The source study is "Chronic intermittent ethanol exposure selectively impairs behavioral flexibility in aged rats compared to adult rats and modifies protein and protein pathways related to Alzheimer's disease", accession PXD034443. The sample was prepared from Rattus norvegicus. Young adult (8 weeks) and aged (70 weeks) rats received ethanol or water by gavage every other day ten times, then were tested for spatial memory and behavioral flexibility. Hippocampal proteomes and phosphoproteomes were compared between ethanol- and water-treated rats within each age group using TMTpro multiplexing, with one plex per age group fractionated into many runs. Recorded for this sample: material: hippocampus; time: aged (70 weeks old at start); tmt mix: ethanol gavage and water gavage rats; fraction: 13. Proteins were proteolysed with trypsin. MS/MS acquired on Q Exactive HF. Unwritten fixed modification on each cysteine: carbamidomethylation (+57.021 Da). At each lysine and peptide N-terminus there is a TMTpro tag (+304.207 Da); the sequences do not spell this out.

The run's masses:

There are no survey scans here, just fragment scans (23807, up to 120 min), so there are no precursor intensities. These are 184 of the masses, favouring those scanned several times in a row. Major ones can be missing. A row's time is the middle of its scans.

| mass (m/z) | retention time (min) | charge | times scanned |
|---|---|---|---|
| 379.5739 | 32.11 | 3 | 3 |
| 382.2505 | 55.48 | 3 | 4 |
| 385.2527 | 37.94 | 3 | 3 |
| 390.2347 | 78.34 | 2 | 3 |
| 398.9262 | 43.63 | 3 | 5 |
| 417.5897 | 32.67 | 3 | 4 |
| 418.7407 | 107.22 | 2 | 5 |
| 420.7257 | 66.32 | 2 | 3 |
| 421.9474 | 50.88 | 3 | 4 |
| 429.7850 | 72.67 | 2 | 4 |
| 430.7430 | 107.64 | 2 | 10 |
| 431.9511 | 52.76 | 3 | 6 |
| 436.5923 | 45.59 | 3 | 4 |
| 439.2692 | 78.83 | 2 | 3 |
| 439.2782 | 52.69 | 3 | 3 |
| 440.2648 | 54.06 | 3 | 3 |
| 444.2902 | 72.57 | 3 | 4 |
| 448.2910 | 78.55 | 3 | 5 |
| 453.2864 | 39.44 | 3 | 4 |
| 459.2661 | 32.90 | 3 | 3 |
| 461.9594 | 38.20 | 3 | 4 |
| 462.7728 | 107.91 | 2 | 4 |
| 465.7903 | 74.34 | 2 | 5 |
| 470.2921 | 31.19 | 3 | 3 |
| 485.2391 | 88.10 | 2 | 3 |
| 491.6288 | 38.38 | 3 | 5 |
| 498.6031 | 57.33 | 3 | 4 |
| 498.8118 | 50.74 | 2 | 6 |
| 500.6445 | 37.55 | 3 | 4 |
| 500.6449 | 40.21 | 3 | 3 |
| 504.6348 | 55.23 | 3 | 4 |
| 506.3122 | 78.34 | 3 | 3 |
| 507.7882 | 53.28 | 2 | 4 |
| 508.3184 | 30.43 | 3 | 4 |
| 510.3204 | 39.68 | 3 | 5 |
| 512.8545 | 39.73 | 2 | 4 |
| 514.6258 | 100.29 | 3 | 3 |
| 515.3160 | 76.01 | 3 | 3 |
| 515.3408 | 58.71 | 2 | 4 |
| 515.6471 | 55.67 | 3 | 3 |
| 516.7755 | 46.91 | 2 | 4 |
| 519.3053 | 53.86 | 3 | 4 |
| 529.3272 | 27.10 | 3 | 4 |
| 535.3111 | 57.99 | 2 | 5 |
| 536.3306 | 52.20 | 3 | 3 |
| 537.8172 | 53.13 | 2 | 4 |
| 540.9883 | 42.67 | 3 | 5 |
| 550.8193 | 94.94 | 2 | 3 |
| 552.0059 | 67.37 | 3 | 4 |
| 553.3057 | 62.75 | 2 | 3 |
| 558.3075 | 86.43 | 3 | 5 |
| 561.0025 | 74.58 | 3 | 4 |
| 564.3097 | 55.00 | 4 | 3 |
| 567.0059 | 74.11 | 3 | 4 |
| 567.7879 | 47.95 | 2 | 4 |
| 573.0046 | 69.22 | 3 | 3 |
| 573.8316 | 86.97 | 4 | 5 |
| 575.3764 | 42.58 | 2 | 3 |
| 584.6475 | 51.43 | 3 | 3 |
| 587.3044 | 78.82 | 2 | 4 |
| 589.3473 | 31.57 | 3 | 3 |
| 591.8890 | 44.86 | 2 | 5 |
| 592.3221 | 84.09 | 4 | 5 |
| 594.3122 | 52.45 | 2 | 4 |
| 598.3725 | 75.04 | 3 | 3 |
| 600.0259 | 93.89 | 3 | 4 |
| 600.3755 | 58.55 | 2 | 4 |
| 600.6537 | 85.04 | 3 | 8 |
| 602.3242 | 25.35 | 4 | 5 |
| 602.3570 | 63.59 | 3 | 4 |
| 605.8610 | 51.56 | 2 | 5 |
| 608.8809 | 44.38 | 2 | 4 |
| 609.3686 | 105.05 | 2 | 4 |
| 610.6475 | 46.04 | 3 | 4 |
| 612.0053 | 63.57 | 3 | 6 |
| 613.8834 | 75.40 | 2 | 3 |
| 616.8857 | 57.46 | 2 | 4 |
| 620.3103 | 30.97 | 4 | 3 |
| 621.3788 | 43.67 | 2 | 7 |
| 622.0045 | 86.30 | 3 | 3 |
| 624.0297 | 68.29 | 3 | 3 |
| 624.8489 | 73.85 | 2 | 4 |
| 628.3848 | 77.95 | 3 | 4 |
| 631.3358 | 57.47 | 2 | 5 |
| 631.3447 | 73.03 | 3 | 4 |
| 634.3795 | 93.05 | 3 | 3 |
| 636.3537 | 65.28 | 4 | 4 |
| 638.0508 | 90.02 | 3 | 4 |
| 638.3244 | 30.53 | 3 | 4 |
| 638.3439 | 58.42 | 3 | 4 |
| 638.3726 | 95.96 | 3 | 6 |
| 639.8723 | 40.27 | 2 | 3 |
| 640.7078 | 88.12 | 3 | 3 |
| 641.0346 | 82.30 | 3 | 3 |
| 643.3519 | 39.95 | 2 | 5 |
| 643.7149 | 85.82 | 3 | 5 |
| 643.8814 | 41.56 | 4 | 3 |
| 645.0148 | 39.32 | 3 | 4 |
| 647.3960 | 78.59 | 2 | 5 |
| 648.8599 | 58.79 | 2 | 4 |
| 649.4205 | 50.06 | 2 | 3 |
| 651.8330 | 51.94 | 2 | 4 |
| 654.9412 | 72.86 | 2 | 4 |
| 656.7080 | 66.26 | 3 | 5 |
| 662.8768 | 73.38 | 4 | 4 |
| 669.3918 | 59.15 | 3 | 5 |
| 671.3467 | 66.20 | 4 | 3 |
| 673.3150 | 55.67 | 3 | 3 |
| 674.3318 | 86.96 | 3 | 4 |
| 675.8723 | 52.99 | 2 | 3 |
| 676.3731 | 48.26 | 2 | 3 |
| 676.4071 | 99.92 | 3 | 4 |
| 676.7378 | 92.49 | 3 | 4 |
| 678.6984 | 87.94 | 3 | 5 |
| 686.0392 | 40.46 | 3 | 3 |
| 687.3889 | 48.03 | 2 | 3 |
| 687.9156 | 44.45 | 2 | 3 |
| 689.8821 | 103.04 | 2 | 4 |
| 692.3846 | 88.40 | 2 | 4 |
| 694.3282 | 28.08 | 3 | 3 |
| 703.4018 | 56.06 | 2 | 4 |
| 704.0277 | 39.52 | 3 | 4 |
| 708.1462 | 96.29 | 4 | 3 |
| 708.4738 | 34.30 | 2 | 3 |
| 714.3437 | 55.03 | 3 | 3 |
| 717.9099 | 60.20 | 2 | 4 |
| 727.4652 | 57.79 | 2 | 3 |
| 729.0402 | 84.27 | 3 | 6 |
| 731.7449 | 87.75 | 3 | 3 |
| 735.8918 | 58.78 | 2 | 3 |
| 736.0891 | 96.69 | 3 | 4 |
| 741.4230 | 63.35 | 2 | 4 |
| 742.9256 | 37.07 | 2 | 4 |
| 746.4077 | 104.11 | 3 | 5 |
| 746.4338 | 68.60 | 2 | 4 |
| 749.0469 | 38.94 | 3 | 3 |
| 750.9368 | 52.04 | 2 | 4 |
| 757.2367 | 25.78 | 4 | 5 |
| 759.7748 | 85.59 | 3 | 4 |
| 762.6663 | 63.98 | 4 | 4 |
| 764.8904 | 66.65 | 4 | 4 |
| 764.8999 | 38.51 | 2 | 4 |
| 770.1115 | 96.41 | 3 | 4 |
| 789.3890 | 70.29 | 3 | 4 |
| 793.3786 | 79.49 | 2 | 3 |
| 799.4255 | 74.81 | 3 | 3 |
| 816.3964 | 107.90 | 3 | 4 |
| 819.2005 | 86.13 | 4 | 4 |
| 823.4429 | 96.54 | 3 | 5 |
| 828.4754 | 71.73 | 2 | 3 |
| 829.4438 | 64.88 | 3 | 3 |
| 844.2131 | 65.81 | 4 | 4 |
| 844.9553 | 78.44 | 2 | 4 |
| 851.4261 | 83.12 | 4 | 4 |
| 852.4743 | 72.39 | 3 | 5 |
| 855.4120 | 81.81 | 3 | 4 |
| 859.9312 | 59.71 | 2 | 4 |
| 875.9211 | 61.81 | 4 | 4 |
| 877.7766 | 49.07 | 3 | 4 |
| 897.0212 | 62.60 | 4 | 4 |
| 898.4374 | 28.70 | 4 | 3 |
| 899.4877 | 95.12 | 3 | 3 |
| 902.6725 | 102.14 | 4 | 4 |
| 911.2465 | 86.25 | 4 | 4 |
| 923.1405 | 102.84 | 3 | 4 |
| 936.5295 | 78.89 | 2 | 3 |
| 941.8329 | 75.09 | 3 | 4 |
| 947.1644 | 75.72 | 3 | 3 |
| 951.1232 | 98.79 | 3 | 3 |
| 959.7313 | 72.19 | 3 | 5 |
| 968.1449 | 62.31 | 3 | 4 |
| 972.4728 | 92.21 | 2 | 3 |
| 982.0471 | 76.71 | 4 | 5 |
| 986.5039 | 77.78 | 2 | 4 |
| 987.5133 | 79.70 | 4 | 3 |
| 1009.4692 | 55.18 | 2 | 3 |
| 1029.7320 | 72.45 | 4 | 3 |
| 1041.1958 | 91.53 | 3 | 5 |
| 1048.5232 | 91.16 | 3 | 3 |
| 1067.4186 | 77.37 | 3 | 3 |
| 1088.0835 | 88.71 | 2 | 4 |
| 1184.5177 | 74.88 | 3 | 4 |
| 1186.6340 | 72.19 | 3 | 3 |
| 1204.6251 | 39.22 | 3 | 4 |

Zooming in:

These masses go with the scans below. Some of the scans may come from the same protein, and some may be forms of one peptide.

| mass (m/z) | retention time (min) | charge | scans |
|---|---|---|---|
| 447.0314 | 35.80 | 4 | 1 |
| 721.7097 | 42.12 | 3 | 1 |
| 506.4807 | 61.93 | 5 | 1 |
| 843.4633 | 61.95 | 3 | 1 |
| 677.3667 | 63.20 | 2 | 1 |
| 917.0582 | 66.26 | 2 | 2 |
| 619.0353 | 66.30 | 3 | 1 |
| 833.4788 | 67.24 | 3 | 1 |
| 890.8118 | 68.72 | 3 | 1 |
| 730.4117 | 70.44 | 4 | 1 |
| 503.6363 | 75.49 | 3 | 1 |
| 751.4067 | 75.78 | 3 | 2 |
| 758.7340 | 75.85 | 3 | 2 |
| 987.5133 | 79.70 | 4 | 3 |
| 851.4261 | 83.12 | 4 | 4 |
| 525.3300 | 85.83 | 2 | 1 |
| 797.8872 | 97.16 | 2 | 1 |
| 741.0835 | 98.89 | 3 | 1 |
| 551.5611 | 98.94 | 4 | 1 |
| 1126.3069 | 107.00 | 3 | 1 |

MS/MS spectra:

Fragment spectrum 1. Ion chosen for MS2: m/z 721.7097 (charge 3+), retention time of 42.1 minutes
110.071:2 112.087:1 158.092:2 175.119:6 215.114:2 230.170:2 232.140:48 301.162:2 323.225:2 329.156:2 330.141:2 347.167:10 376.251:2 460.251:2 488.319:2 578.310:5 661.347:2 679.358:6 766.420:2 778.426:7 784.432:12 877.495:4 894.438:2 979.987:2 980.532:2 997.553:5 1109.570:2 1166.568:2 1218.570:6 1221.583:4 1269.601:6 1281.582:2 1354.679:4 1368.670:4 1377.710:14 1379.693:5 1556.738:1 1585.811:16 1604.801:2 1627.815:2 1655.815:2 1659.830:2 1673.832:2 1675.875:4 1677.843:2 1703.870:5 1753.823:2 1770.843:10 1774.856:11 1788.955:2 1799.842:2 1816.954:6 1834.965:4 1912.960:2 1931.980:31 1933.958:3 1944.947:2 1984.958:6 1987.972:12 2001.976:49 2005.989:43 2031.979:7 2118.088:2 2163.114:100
Suggested sequence: ASDTVVCEGRPQVLN(+0.98)GR
Certainty: 0.99
From: Membrane-associated phosphatidylinositol transfer protein 1 (Pitpnm1, Q5U2N3)
What each peak is:
175.119	y1
232.140	y2
347.167	y3
460.251	y4
784.432	y7
997.553	y9
1585.811	y14
894.438	y16++
376.251	b1
578.310	b3
679.358	b4
778.426	b5
877.495	b6
1166.568	b8
1379.693	b10
1604.801	b12
1703.870	b13
1816.954	b14
1931.980	b15
158.092	y1-NH3
215.114	y2-NH3
329.156	y3-H2O
330.141	y3-NH3
980.532	y9-NH3
1109.570	y10-NH3
1269.601	y11-NH3
1368.670	y12-NH3
1770.843	y16-NH3
661.347	b4-H2O
1675.875	a13
1788.955	a14
2163.114	prec
112.087	imm R-NH3

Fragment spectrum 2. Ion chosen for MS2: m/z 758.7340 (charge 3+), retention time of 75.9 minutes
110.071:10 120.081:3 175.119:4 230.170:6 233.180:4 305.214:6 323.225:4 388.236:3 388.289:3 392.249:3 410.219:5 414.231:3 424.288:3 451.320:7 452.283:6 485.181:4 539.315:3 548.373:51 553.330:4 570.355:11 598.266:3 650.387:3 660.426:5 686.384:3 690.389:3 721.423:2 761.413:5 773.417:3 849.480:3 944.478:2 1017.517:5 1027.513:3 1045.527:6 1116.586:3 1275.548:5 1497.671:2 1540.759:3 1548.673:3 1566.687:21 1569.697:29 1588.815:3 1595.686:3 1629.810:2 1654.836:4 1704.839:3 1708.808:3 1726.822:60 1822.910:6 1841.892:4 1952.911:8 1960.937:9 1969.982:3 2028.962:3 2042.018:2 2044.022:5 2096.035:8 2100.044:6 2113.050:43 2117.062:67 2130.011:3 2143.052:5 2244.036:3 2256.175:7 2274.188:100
Suggested sequence: FSFSGNTLVSSSADPK, carrying a sodium ion in place of a proton (+21.982 Da) at an undetermined site
Certainty: 0.90
From: Glucosidase II alpha subunit (Ganab, D3ZAN3)
What each peak is:
451.320	y1
548.373	y2
1017.517	y7
1116.586	y8
1588.815	y13
1822.910	y15
452.283	b1
539.315	b2
686.384	b3
773.417	b4
944.478	b6
1045.527	b7
1726.822	b14
1027.513	b7-H2O
1708.808	b14-H2O
424.288	a1
2274.188	prec
120.081	imm F
305.214	tag ion

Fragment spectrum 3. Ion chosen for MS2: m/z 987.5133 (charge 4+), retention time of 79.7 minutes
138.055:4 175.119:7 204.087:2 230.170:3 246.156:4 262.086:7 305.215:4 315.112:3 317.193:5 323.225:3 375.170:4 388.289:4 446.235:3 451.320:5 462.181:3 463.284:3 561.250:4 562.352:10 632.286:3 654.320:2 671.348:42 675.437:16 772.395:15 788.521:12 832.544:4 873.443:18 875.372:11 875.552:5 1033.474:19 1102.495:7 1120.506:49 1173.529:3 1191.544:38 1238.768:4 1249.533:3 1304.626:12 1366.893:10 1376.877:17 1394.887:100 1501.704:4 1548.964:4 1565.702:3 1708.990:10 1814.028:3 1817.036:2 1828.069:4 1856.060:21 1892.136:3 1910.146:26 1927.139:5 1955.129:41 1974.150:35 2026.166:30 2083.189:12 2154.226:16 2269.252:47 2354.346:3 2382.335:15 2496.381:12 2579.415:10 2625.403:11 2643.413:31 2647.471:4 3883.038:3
Suggested sequence: SAVLISSKPGCFVAGADINM(+15.99)LASCTTPQEAAR
Certainty: 0.99
From: Trifunctional enzyme subunit alpha, mitochondrial (Hadha, Q64428)
What each peak is:
175.119	y1
246.156	y2
317.193	y3
446.235	y4
671.348	y6
772.395	y7
873.443	y8
1033.474	y9
1120.506	y10
1191.544	y11
1304.626	y12
1565.702	y14
463.284	b2
562.352	b3
675.437	b4
788.521	b5
875.552	b6
1394.887	b8
1548.964	b10
1708.990	b11
1856.060	b12
1955.129	b13
2026.166	b14
2083.189	b15
2154.226	b16
2269.252	b17
2382.335	b18
2496.381	b19
2643.413	b20
654.320	y6-NH3
1102.495	y10-H2O
1173.529	y11-H2O
1501.704	y14-CH4SO
1376.877	b8-H2O
2579.415	b20-CH4SO
2625.403	b20-H2O
1366.893	a8
1828.069	a12
1927.139	a13
2354.346	a18
262.086	int. NM(+15.99)
315.112	int. PGC
375.170	int. INM(+15.99)
462.181	int. PGCF
561.250	int. PGCFV
632.286	int. PGCFVA
305.215	tag ion

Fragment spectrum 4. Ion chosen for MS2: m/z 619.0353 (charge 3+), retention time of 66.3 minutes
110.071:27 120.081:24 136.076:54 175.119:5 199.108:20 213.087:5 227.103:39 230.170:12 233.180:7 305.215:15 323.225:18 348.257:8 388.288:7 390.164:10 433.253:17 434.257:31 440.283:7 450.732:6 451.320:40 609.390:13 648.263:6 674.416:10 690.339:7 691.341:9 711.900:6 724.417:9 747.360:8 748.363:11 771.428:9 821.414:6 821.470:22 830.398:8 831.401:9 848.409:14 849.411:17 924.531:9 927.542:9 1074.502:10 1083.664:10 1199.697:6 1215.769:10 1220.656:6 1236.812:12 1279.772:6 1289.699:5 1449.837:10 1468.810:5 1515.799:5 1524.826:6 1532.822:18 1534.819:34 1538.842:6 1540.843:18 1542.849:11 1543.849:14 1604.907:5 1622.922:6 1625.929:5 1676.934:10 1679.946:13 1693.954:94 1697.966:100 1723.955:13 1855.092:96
Suggested sequence: unidentified

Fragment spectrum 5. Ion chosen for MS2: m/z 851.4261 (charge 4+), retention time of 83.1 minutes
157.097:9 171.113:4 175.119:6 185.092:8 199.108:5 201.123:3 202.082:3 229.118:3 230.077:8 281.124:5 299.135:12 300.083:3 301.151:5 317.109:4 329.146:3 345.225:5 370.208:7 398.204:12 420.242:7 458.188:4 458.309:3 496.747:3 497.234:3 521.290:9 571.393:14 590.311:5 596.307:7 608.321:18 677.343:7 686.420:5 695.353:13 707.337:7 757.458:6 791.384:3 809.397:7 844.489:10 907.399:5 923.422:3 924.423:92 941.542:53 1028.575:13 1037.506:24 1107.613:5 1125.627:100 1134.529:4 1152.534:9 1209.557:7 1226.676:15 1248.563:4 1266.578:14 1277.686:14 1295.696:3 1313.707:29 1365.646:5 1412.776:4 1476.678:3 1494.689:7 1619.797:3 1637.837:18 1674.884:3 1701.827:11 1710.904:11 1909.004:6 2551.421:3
Suggested sequence: DTSSNDIN(+0.98)GGVEPTPSNVSTPSPSADLLGLR
Certainty: 0.99
From: AP-2 complex subunit alpha (Ap2a1, A0A8I6A4J2)
What each peak is:
175.119	y1
345.225	y3
458.309	y4
571.393	y5
686.420	y6
757.458	y7
844.489	y8
941.542	y9
1028.575	y10
1125.627	y11
1226.676	y12
1313.707	y13
1412.776	y14
1710.904	y17
1909.004	y19
420.242	b1
521.290	b2
608.321	b3
695.353	b4
809.397	b5
924.423	b6
1037.506	b7
1152.534	b8
1209.557	b9
1266.578	b10
1365.646	b11
1494.689	b12
1107.613	y11-H2O
1295.696	y13-H2O
590.311	b3-H2O
677.343	b4-H2O
791.384	b5-H2O
907.399	b6-NH3
1134.529	b8-H2O
1248.563	b10-H2O
1476.678	b12-H2O
157.097	int. GV
171.113	int. LG
185.092	int. PS
199.108	int. PT
201.123	int. DI-CO
202.082	int. SN
229.118	int. DI
230.077	int. ND
281.124	int. PSN-H2O
299.135	int. PSN
301.151	int. SNV
317.109	int. SND
329.146	int. N(+0.98)GGV
398.204	int. PSNV
458.188	int. NDIN(+0.98)
497.234	int. PTPSN
596.307	int. PTPSNV

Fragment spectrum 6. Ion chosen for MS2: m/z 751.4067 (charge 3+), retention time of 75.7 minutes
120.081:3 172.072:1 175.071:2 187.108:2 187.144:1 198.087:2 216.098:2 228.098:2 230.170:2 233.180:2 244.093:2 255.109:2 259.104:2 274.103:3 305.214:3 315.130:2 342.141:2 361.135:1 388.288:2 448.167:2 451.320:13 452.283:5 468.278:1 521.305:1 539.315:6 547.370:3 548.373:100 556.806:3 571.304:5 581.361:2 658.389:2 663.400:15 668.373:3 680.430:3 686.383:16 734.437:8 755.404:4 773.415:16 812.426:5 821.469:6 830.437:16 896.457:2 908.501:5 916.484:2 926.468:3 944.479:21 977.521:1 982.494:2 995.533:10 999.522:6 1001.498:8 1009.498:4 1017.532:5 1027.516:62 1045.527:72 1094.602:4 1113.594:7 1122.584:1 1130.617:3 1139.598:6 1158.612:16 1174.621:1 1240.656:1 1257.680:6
Relative to scan 2, this peptide measures about 21.98 Da lighter. The peaks in common include that scan's b1, b2, b3, b4, b6, b7, y1 and y2. Shifted by that mass: scan 2's y7 to 995.533, y8 to 1094.602.
Suggested sequence: FSFSGNTLVSSSADPK
Certainty: 0.99
From: Glucosidase II alpha subunit (Ganab, D3ZAN3)
What each peak is:
451.320	y1
548.373	y2
663.400	y3
734.437	y4
821.469	y5
908.501	y6
995.533	y7
1094.602	y8
452.283	b1
539.315	b2
686.383	b3
773.415	b4
830.437	b5
944.479	b6
1045.527	b7
1158.612	b8
1257.680	b9
977.521	y7-H2O
521.305	b2-H2O
668.373	b3-H2O
755.404	b4-H2O
812.426	b5-H2O
926.468	b6-H2O
1027.516	b7-H2O
1240.656	b9-NH3
658.389	a3
916.484	a6
1017.532	a7
1130.617	a8
172.072	int. GN
175.071	int. SS
187.108	int. VS
198.087	int. NT-H2O
216.098	int. NT
259.104	int. SGN
274.103	int. SAD
361.135	int. SSAD
120.081	imm F
305.214	tag ion

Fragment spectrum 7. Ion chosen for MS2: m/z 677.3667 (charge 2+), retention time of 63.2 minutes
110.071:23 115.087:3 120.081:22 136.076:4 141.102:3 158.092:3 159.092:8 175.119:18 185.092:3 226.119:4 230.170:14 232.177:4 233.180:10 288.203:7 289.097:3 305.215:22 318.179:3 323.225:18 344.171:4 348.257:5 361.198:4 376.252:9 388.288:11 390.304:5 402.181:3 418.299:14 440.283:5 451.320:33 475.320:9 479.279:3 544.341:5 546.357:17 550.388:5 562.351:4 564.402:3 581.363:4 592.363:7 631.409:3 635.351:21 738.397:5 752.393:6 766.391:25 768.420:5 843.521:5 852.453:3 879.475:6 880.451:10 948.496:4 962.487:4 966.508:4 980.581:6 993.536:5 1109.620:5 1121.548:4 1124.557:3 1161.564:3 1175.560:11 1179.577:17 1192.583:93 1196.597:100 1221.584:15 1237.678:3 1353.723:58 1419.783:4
Suggested sequence: SSLCQLWR
Certainty: 0.90
From: AarF domain containing kinase 5 (Adck5, G3V9I7)
What each peak is:
175.119	y1
361.198	y2
962.487	y7
479.279	b2
592.363	b3
752.393	b4
880.451	b5
993.536	b6
158.092	y1-NH3
344.171	y2-NH3
852.453	a5
1353.723	prec
159.092	imm W
305.215	tag ion

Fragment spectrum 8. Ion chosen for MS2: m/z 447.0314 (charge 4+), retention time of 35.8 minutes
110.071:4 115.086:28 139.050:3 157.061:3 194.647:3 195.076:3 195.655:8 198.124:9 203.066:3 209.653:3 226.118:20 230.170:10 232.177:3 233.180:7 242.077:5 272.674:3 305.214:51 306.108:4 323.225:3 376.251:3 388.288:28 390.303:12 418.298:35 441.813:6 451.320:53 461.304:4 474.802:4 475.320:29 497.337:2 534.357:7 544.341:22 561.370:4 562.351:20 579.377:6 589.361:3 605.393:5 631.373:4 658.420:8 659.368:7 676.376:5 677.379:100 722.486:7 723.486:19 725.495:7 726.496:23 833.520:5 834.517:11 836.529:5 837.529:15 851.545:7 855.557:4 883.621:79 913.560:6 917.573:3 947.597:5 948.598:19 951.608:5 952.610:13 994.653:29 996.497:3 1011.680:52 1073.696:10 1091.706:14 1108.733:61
Suggested sequence: LGSDPQKK
Certainty: 0.99
From: Cytosolic non-specific dipeptidase (Cndp2, Q6Q0N1)
What each peak is:
451.320	y1
883.621	y2
1011.680	y3
1108.733	y4
418.298	b1
475.320	b2
562.351	b3
677.379	b4
994.653	y3-NH3
1091.706	y4-NH3
544.341	b3-H2O
659.368	b4-H2O
390.303	a1
534.357	a3
198.124	int. PQ-CO
203.066	int. SD
226.118	int. PQ
561.370	int. QK
658.420	int. PQK
305.214	tag ion

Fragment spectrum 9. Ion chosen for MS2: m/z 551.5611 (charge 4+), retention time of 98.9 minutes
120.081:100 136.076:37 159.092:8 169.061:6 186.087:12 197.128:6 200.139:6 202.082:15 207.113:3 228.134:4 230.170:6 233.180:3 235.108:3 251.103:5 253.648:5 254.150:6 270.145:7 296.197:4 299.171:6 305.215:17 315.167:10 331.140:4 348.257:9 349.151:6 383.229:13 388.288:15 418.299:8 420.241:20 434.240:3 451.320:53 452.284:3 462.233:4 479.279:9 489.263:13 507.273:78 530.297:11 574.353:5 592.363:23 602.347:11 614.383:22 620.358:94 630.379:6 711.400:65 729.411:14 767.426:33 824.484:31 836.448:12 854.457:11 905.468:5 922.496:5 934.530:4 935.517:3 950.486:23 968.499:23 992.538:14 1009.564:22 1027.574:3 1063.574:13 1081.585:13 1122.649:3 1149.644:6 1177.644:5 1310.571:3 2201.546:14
Suggested sequence: unassigned

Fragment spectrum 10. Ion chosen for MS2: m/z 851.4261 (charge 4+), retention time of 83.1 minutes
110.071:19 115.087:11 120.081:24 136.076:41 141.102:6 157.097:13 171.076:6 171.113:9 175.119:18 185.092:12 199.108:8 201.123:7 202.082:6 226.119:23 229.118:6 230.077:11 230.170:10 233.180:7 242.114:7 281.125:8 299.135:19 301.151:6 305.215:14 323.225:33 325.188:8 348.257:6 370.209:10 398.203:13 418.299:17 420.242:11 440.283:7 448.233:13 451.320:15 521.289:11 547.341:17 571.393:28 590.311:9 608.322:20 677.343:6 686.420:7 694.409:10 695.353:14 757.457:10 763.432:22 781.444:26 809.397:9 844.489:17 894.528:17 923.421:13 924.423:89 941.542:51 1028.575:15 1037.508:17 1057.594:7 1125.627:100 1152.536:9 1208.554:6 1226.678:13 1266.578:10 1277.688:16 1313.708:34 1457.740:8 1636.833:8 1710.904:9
The same precursor as scan 5 and at about the same time. Recurring here: scan 5's y7, y8, y9, y10, y11, y12, y13 and y17.
Suggested sequence: DTSSNDIN(+0.98)GGVEPTPSNVSTPSPSADLLGLR
Certainty: 0.90
From: AP-2 complex subunit alpha (Ap2a1, A0A8I6A4J2)
What each peak is:
175.119	y1
571.393	y5
686.420	y6
757.457	y7
844.489	y8
941.542	y9
1028.575	y10
1125.627	y11
1226.678	y12
1313.708	y13
1710.904	y17
420.242	b1
521.289	b2
608.322	b3
695.353	b4
809.397	b5
924.423	b6
1037.508	b7
1152.536	b8
1266.578	b10
590.311	b3-H2O
677.343	b4-H2O
157.097	int. GV
171.113	int. LG
185.092	int. PS
199.108	int. PT
201.123	int. DI-CO
202.082	int. SN
229.118	int. DI
230.077	int. ND
281.125	int. PSN-H2O
299.135	int. PSN
301.151	int. SNV
398.203	int. PSNV
305.215	tag ion

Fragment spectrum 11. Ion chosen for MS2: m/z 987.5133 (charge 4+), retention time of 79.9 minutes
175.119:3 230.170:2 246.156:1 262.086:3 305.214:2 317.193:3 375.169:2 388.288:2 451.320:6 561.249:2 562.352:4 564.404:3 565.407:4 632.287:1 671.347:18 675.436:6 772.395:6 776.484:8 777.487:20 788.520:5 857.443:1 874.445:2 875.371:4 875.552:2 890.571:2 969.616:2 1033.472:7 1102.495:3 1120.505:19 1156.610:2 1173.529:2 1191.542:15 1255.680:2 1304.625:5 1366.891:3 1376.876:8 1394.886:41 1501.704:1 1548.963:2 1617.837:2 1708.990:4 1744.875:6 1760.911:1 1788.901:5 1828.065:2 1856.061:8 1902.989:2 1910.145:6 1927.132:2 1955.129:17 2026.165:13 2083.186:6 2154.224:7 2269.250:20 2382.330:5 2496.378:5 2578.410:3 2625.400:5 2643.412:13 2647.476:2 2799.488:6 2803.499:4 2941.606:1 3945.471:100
Same precursor as scan 3 and at about the same time. Recurring here: that scan's y2, y3, y6, y7, y9, y10, y11 and y12.
Suggested sequence: SAVLISSKPGCFVAGADINM(+15.99)LASCTTPQEAAR
Certainty: 0.99
From: Trifunctional enzyme subunit alpha, mitochondrial (Hadha, Q64428)
What each peak is:
175.119	y1
246.156	y2
317.193	y3
671.347	y6
772.395	y7
1033.472	y9
1120.505	y10
1191.542	y11
1304.625	y12
562.352	b3
675.436	b4
788.520	b5
875.552	b6
1394.886	b8
1548.963	b10
1708.990	b11
1856.061	b12
1955.129	b13
2026.165	b14
2083.186	b15
2154.224	b16
2269.250	b17
2382.330	b18
2496.378	b19
2643.412	b20
1102.495	y10-H2O
1173.529	y11-H2O
1501.704	y14-CH4SO
1376.876	b8-H2O
2625.400	b20-H2O
1366.891	a8
1828.065	a12
1927.132	a13
262.086	int. NM(+15.99)
375.169	int. INM(+15.99)
561.249	int. PGCFV
632.287	int. PGCFVA
305.214	tag ion

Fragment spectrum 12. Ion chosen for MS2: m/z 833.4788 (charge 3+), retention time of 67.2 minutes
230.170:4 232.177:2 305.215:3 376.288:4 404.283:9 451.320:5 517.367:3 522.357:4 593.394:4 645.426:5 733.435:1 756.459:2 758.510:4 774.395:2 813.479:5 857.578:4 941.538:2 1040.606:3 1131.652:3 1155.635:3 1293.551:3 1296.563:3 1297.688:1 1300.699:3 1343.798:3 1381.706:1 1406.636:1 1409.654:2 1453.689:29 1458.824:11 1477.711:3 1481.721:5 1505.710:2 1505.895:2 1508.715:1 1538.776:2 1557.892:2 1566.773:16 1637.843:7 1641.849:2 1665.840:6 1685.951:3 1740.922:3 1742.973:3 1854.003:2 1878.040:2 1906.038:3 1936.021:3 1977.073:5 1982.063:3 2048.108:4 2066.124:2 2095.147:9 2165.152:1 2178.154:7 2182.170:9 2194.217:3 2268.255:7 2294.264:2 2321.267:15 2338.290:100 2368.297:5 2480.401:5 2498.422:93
Suggested sequence: VLQIVTNRDDVQGYAAK
Certainty: 0.99
From: AP-2 complex subunit alpha (Ap2a1, A0A8I6A4J2)
What each peak is:
451.320	y1
522.357	y2
593.394	y3
756.459	y4
813.479	y5
941.538	y6
1040.606	y7
1155.635	y8
1641.849	y12
1740.922	y13
1854.003	y14
1982.063	y15
2095.147	y16
404.283	b1
517.367	b2
645.426	b3
758.510	b4
857.578	b5
1343.798	b9
1458.824	b10
1557.892	b11
1685.951	b12
1742.973	b13
1906.038	b14
1977.073	b15
2048.108	b16
376.288	a1
1878.040	a14
2498.422	prec
305.215	tag ion

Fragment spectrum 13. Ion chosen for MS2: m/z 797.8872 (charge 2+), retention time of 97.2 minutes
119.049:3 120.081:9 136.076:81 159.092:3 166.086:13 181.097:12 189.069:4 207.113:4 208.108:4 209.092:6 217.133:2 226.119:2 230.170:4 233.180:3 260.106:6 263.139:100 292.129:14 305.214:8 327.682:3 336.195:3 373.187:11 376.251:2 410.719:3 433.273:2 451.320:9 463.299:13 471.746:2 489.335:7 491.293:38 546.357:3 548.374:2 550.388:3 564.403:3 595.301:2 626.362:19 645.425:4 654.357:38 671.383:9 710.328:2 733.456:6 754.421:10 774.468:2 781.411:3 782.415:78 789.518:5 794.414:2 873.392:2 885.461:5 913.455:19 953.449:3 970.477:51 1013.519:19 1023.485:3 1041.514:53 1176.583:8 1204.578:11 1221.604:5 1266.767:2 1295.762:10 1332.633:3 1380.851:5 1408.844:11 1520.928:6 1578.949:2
Suggested sequence: WYQMGAYQPF
Certainty: 0.99
From: Glucosidase II alpha subunit (Ganab, D3ZAN3)
What each peak is:
166.086	y1
263.139	y2
491.293	b1
654.357	b2
782.415	b3
913.455	b4
970.477	b5
1041.514	b6
1204.578	b7
1332.633	b8
373.187	y3-H2O
953.449	b5-NH3
463.299	a1
626.362	a2
754.421	a3
885.461	a4
1013.519	a6
1176.583	a7
189.069	int. MG
226.119	int. QP
260.106	int. QM
292.129	int. YQ
120.081	imm F
136.076	imm Y
159.092	imm W
305.214	tag ion

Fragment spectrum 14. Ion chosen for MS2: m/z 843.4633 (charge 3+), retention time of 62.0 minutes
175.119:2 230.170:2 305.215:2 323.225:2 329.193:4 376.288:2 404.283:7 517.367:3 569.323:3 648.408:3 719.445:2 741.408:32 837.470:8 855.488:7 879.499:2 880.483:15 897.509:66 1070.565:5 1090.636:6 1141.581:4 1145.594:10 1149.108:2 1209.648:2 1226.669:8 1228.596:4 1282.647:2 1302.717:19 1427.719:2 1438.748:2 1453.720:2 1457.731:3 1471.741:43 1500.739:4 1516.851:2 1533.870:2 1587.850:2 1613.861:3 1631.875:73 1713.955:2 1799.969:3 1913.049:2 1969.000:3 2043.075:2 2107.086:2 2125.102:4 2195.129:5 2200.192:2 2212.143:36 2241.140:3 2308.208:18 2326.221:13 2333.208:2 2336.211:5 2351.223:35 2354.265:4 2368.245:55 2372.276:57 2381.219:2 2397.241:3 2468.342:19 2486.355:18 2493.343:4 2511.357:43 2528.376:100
Suggested sequence: VLMATNRPDTLDPALMRPGR
Certainty: 0.99
From: 26S proteasome regulatory subunit 7 (Psmc2, Q63347)
What each peak is:
175.119	y1
329.193	y3
897.509	y8
1226.669	y11
1438.748	y13
2125.102	y19
404.283	b1
517.367	b2
648.408	b3
719.445	b4
1090.636	b7
1302.717	b9
1516.851	b11
1631.875	b12
1799.969	b14
1913.049	b15
2200.192	b17
2354.265	b19
880.483	y8-NH3
1209.648	y11-NH3
2107.086	y19-H2O
1613.861	b12-H2O
376.288	a1
2528.376	prec
569.323	int. PALMR
305.215	tag ion

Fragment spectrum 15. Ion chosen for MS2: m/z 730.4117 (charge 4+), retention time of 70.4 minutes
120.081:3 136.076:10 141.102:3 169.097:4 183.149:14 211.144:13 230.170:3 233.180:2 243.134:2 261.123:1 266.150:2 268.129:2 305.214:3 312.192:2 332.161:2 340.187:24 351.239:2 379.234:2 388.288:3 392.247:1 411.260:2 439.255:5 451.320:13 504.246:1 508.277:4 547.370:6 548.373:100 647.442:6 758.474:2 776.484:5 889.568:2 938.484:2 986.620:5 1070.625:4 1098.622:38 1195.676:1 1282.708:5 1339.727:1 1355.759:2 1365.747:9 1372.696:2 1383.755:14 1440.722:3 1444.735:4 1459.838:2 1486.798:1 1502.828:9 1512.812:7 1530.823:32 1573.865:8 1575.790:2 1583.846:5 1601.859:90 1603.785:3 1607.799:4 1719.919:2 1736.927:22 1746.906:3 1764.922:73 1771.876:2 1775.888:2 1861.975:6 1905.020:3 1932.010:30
Suggested sequence: SNCKPSTFAYPAPLEVPK
Certainty: 0.99
From: 26S proteasome non-ATPase regulatory subunit 1 (Psmd1, O88761)
What each peak is:
451.320	y1
548.373	y2
647.442	y3
776.484	y4
889.568	y5
986.620	y6
392.247	b1
1098.622	b4
1195.676	b5
1282.708	b6
1383.755	b7
1530.823	b8
1601.859	b9
1764.922	b10
1861.975	b11
758.474	y4-H2O
1365.747	b7-H2O
1512.812	b8-H2O
1583.846	b9-H2O
1746.906	b10-H2O
1070.625	a4
1355.759	a7
1502.828	a8
1573.865	a9
1736.927	a10
141.102	int. PA-CO
169.097	int. PA
183.149	int. PL-CO
211.144	int. PL
243.134	int. LE
261.123	int. YP
266.150	int. PAP
332.161	int. AYP
340.187	int. PLE
379.234	int. PAPL
439.255	int. PLEV
504.246	int. PSTFA
508.277	int. PAPLE
120.081	imm F
136.076	imm Y
305.214	tag ion

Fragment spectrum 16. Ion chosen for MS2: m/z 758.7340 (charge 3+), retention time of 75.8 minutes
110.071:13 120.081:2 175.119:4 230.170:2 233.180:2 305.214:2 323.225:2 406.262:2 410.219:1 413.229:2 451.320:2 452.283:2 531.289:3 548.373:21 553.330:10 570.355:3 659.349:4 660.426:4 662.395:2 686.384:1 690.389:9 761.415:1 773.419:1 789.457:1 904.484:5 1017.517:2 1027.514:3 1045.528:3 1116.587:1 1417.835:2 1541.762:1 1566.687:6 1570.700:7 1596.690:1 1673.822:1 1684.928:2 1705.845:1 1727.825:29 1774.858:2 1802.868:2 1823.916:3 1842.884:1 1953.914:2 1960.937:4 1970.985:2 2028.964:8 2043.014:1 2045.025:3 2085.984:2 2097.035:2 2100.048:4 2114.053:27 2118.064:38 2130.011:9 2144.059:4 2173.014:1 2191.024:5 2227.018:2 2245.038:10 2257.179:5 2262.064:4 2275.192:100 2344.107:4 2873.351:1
Suggested sequence: FSFSGNTLVSSSADPK and a sodium ion in place of a proton (+21.982 Da), position not fixed by the fragments
Certainty: 0.40
From: Glucosidase II alpha subunit (Ganab, D3ZAN3), if the peptide is right
What each peak is:
451.320	y1
548.373	y2
1017.517	y7
1116.587	y8
452.283	b1
686.384	b3
773.419	b4
1045.528	b7
1027.514	b7-H2O
120.081	imm F
305.214	tag ion

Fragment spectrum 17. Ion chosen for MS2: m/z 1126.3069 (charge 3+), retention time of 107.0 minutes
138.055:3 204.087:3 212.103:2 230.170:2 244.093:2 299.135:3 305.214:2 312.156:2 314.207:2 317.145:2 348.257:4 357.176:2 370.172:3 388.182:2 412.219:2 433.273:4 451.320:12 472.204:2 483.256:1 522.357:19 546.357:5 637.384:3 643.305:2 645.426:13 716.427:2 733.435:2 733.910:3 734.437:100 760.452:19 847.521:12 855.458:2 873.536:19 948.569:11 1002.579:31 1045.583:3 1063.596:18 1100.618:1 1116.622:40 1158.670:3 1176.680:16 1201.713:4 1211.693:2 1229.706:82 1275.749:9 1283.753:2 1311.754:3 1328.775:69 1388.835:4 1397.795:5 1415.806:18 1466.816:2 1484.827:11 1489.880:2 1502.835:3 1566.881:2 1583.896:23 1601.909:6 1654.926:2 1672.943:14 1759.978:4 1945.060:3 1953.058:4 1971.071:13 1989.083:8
Suggested sequence: QLVDLENLVSSVASQTLVLDTLPDAK
Certainty: 0.99
From: Regulator of G-protein signaling 14 (Rgs14, O08773)
What each peak is:
451.320	y1
522.357	y2
637.384	y3
734.437	y4
847.521	y5
948.569	y6
1063.596	y7
1176.680	y8
1275.749	y9
1388.835	y10
1489.880	y11
433.273	b1
546.357	b2
645.426	b3
760.452	b4
873.536	b5
1002.579	b6
1116.622	b7
1229.706	b8
1328.775	b9
1415.806	b10
1502.835	b11
1601.909	b12
1672.943	b13
1759.978	b14
1989.083	b16
716.427	y4-H2O
1045.583	y7-H2O
1158.670	y8-H2O
1211.693	b8-H2O
1311.754	b9-NH3
1397.795	b10-H2O
1484.827	b11-H2O
1583.896	b12-H2O
1654.926	b13-H2O
1971.071	b16-H2O
1201.713	a8
244.093	int. EN
299.135	int. SQT-H2O
314.207	int. TLV
317.145	int. SQT
357.176	int. LEN
388.182	int. ASQT
472.204	int. DLEN
305.214	tag ion

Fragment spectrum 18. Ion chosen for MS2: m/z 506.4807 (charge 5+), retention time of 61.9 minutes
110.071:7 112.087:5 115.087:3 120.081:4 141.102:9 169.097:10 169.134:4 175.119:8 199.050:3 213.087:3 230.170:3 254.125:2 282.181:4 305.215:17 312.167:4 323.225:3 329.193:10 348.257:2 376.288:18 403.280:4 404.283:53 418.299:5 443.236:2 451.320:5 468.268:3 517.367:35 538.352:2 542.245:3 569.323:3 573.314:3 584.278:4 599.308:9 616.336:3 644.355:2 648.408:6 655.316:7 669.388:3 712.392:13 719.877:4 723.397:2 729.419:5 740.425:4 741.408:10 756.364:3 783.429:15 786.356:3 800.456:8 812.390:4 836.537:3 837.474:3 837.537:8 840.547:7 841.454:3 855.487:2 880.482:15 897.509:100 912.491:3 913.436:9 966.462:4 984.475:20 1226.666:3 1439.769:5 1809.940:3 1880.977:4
The same neutral mass as scan 14, at another charge and at about the same time. The peaks in common include scan 14's b1, b2, b3, y1, y3, y8 and y11.
Suggested sequence: VLMATNRPDTLDPALMRPGR
Certainty: 0.99
From: 26S proteasome regulatory subunit 7 (Psmc2, Q63347)
What each peak is:
175.119	y1
329.193	y3
616.336	y5
729.419	y6
800.456	y7
897.509	y8
1226.666	y11
719.877	y13++
1809.940	y16
1880.977	y17
404.283	b1
517.367	b2
648.408	b3
312.167	y3-NH3
468.268	y4-NH3
599.308	y5-NH3
712.392	y6-NH3
783.429	y7-NH3
880.482	y8-NH3
376.288	a1
141.102	int. PA-CO
169.097	int. PA
213.087	int. PD
282.181	int. PAL
443.236	int. ATNR
542.245	int. PDTLD
569.323	int. PALMR
112.087	imm R-NH3
305.215	tag ion

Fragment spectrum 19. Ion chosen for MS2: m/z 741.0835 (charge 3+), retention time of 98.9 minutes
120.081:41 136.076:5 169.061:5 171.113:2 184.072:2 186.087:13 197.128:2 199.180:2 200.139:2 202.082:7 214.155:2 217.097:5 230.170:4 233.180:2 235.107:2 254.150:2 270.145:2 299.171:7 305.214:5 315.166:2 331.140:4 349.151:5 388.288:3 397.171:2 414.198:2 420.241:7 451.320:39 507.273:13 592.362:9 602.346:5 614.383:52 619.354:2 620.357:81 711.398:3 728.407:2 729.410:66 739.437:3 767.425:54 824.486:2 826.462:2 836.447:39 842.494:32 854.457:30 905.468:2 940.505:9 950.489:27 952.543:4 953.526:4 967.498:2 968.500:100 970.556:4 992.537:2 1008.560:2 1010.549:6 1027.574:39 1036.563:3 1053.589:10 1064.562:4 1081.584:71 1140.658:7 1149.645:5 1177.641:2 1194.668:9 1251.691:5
Suggested sequence: DSIFSNLIGQLDYK
Certainty: 0.99
From: Trifunctional enzyme subunit alpha, mitochondrial (Hadha, Q64428)
What each peak is:
451.320	y1
614.383	y2
729.410	y3
842.494	y4
970.556	y5
1027.574	y6
1140.658	y7
420.241	b1
507.273	b2
620.357	b3
767.425	b4
854.457	b5
968.500	b6
1081.584	b7
1194.668	b8
1251.691	b9
711.398	y3-H2O
824.486	y4-H2O
952.543	y5-H2O
953.526	y5-NH3
1010.549	y6-NH3
602.346	b3-H2O
836.447	b5-H2O
950.489	b6-H2O
1064.562	b7-NH3
1177.641	b8-NH3
592.362	a3
826.462	a5
940.505	a6
1053.589	a7
171.113	int. IG
184.072	int. SN-H2O
186.087	int. GQ
202.082	int. SN
217.097	int. FS-H2O
235.107	int. FS
299.171	int. IGQ
315.166	int. SNL
331.140	int. FSN-H2O
349.151	int. FSN
414.198	int. GQLD
120.081	imm F
136.076	imm Y
305.214	tag ion

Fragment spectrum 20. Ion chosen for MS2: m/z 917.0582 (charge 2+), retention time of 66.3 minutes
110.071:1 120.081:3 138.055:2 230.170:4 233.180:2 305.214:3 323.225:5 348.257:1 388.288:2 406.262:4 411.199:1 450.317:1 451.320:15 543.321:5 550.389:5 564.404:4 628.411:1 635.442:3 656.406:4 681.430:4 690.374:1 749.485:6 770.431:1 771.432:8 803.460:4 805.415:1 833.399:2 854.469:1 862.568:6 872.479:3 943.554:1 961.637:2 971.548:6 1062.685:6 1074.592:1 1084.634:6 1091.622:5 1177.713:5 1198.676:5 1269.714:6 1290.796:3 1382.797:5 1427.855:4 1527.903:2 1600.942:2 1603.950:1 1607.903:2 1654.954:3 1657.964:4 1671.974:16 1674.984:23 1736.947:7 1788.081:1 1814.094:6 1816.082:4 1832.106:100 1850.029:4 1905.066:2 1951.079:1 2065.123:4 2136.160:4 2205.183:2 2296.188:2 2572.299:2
Suggested sequence: THIDTVINALK
Certainty: 0.99
From: AP-2 complex subunit alpha (Ap2a1, A0A8I6A4J2)
What each peak is:
451.320	y1
564.404	y2
635.442	y3
749.485	y4
862.568	y5
961.637	y6
1062.685	y7
1177.713	y8
1290.796	y9
1427.855	y10
406.262	b1
543.321	b2
656.406	b3
771.432	b4
872.479	b5
971.548	b6
1084.634	b7
1198.676	b8
1269.714	b9
1382.797	b10
854.469	b5-H2O
628.411	a3
943.554	a6
110.071	imm H
305.214	tag ion

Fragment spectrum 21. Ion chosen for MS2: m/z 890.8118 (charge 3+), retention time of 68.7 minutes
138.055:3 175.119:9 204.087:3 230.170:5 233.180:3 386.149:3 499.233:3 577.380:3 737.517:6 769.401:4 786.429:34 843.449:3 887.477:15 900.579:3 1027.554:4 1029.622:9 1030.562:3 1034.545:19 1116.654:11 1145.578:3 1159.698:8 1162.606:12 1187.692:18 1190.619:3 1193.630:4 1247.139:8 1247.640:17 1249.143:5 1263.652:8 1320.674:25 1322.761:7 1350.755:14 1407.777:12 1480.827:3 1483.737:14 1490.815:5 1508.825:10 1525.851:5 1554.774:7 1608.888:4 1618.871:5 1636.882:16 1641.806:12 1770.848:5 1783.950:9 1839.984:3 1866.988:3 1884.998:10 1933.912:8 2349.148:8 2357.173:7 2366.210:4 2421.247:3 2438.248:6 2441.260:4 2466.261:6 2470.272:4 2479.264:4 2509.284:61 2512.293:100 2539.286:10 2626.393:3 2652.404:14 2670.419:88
Suggested sequence: KYESAYGTQFTPCQLLR
Certainty: 0.99
From: Trifunctional enzyme subunit alpha, mitochondrial (Hadha, Q64428)
What each peak is:
175.119	y1
786.429	y6
887.477	y7
1034.545	y8
1162.606	y9
1263.652	y10
1320.674	y11
1483.737	y12
1554.774	y13
1641.806	y14
1770.848	y15
1933.912	y16
737.517	b1
900.579	b2
1029.622	b3
1116.654	b4
1187.692	b5
1350.755	b6
1407.777	b7
1508.825	b8
1636.882	b9
1783.950	b10
1884.998	b11
769.401	y6-NH3
1145.578	y9-NH3
1490.815	b8-H2O
1618.871	b9-H2O
1866.988	b11-H2O
2366.210	b15-NH3
2479.264	b16-NH3
1159.698	a5
1322.761	a6
1480.827	a8
1608.888	a9
2670.419	prec
386.149	int. PCQ
499.233	int. PCQL

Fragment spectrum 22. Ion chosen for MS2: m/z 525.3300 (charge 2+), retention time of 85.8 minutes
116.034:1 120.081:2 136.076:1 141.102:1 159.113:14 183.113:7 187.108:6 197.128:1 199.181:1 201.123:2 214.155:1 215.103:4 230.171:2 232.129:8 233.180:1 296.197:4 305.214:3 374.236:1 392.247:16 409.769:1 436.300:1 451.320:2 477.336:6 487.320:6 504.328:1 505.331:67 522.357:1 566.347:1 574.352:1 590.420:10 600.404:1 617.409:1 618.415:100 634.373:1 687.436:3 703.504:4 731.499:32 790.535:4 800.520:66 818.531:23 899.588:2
Suggested sequence: SLLLSVN
Certainty: 0.95
From: Glucosidase II alpha subunit (Ganab, D3ZAN3)
What each peak is:
232.129	y2
392.247	b1
505.331	b2
618.415	b3
731.499	b4
818.531	b5
116.034	y1-NH3
215.103	y2-NH3
487.320	b2-H2O
600.404	b3-H2O
800.520	b5-H2O
899.588	b6-H2O
477.336	a2
590.420	a3
703.504	a4
790.535	a5
159.113	int. SV-CO
183.113	int. LS-H2O
187.108	int. SV
201.123	int. LS
305.214	tag ion

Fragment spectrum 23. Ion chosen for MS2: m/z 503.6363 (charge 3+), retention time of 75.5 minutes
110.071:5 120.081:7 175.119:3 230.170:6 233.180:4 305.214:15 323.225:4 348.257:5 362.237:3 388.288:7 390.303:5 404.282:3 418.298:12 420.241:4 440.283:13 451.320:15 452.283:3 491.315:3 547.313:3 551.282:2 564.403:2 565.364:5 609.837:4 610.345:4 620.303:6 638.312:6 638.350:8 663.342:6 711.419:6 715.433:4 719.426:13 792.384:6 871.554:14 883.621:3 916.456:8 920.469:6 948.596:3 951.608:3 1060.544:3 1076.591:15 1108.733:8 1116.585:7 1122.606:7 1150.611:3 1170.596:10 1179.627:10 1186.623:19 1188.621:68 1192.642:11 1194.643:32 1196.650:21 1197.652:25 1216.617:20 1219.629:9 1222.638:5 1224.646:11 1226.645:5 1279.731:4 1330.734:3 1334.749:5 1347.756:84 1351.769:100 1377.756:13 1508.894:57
Suggested sequence: unidentified

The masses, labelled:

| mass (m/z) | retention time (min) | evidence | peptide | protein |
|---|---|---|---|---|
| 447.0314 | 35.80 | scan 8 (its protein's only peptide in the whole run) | LGSDPQKK | Cndp2 (rests on one peptide) |
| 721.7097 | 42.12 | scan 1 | ASDTVVCEGRPQVLN(+0.98)GR | Pitpnm1 |
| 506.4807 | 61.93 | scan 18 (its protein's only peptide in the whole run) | VLMATNRPDTLDPALMRPGR | Psmc2 (rests on one peptide) |
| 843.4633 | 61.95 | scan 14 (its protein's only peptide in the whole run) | VLMATNRPDTLDPALMRPGR | Psmc2 (rests on one peptide) |
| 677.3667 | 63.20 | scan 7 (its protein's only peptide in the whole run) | SSLCQLWR | Adck5 (rests on one peptide) |
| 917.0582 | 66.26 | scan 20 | THIDTVINALK | Ap2a1 |
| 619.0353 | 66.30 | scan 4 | unknown | - |
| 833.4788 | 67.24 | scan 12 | VLQIVTNRDDVQGYAAK | Ap2a1 |
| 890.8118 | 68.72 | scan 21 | KYESAYGTQFTPCQLLR | Hadha |
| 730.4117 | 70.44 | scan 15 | SNCKPSTFAYPAPLEVPK | Psmd1 |
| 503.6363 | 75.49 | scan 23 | unknown | - |
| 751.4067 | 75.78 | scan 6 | FSFSGNTLVSSSADPK | Ganab |
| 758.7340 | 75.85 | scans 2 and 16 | FSFSGNTLVSSSADPK with a sodium ion in place of a proton (+21.982 Da); the site is not settled | Ganab |
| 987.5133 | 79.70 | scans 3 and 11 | SAVLISSKPGCFVAGADINM(+15.99)LASCTTPQEAAR | Hadha |
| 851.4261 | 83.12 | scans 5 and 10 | DTSSNDIN(+0.98)GGVEPTPSNVSTPSPSADLLGLR | Ap2a1 |
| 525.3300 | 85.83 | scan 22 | SLLLSVN | Ganab |
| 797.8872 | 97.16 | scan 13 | WYQMGAYQPF | Ganab |
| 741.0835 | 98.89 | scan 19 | DSIFSNLIGQLDYK | Hadha |
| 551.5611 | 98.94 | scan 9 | unknown | - |
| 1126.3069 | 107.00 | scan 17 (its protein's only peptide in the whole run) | QLVDLENLVSSVASQTLVLDTLPDAK | Rgs14 (rests on one peptide) |

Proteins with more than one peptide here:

- Scans 2, 6, 13 and 22: 3 peptides of Glucosidase II alpha subunit (Ganab, D3ZAN3). These scans cover residues 165-171, 685-694 and 887-902 of its 966 residues. Scan 16 may belong here too.
- Scans 3, 11, 19 and 21: 3 peptides of Trifunctional enzyme subunit alpha, mitochondrial (Hadha, Q64428). These scans cover residues 87-118, 423-436 and 735-751 of its 763 residues.
- Scans 5, 10, 12 and 20: 3 peptides of AP-2 complex subunit alpha (Ap2a1, A0A8I6A4J2). These scans cover residues 403-413, 500-516 and 669-699 of its 1017 residues.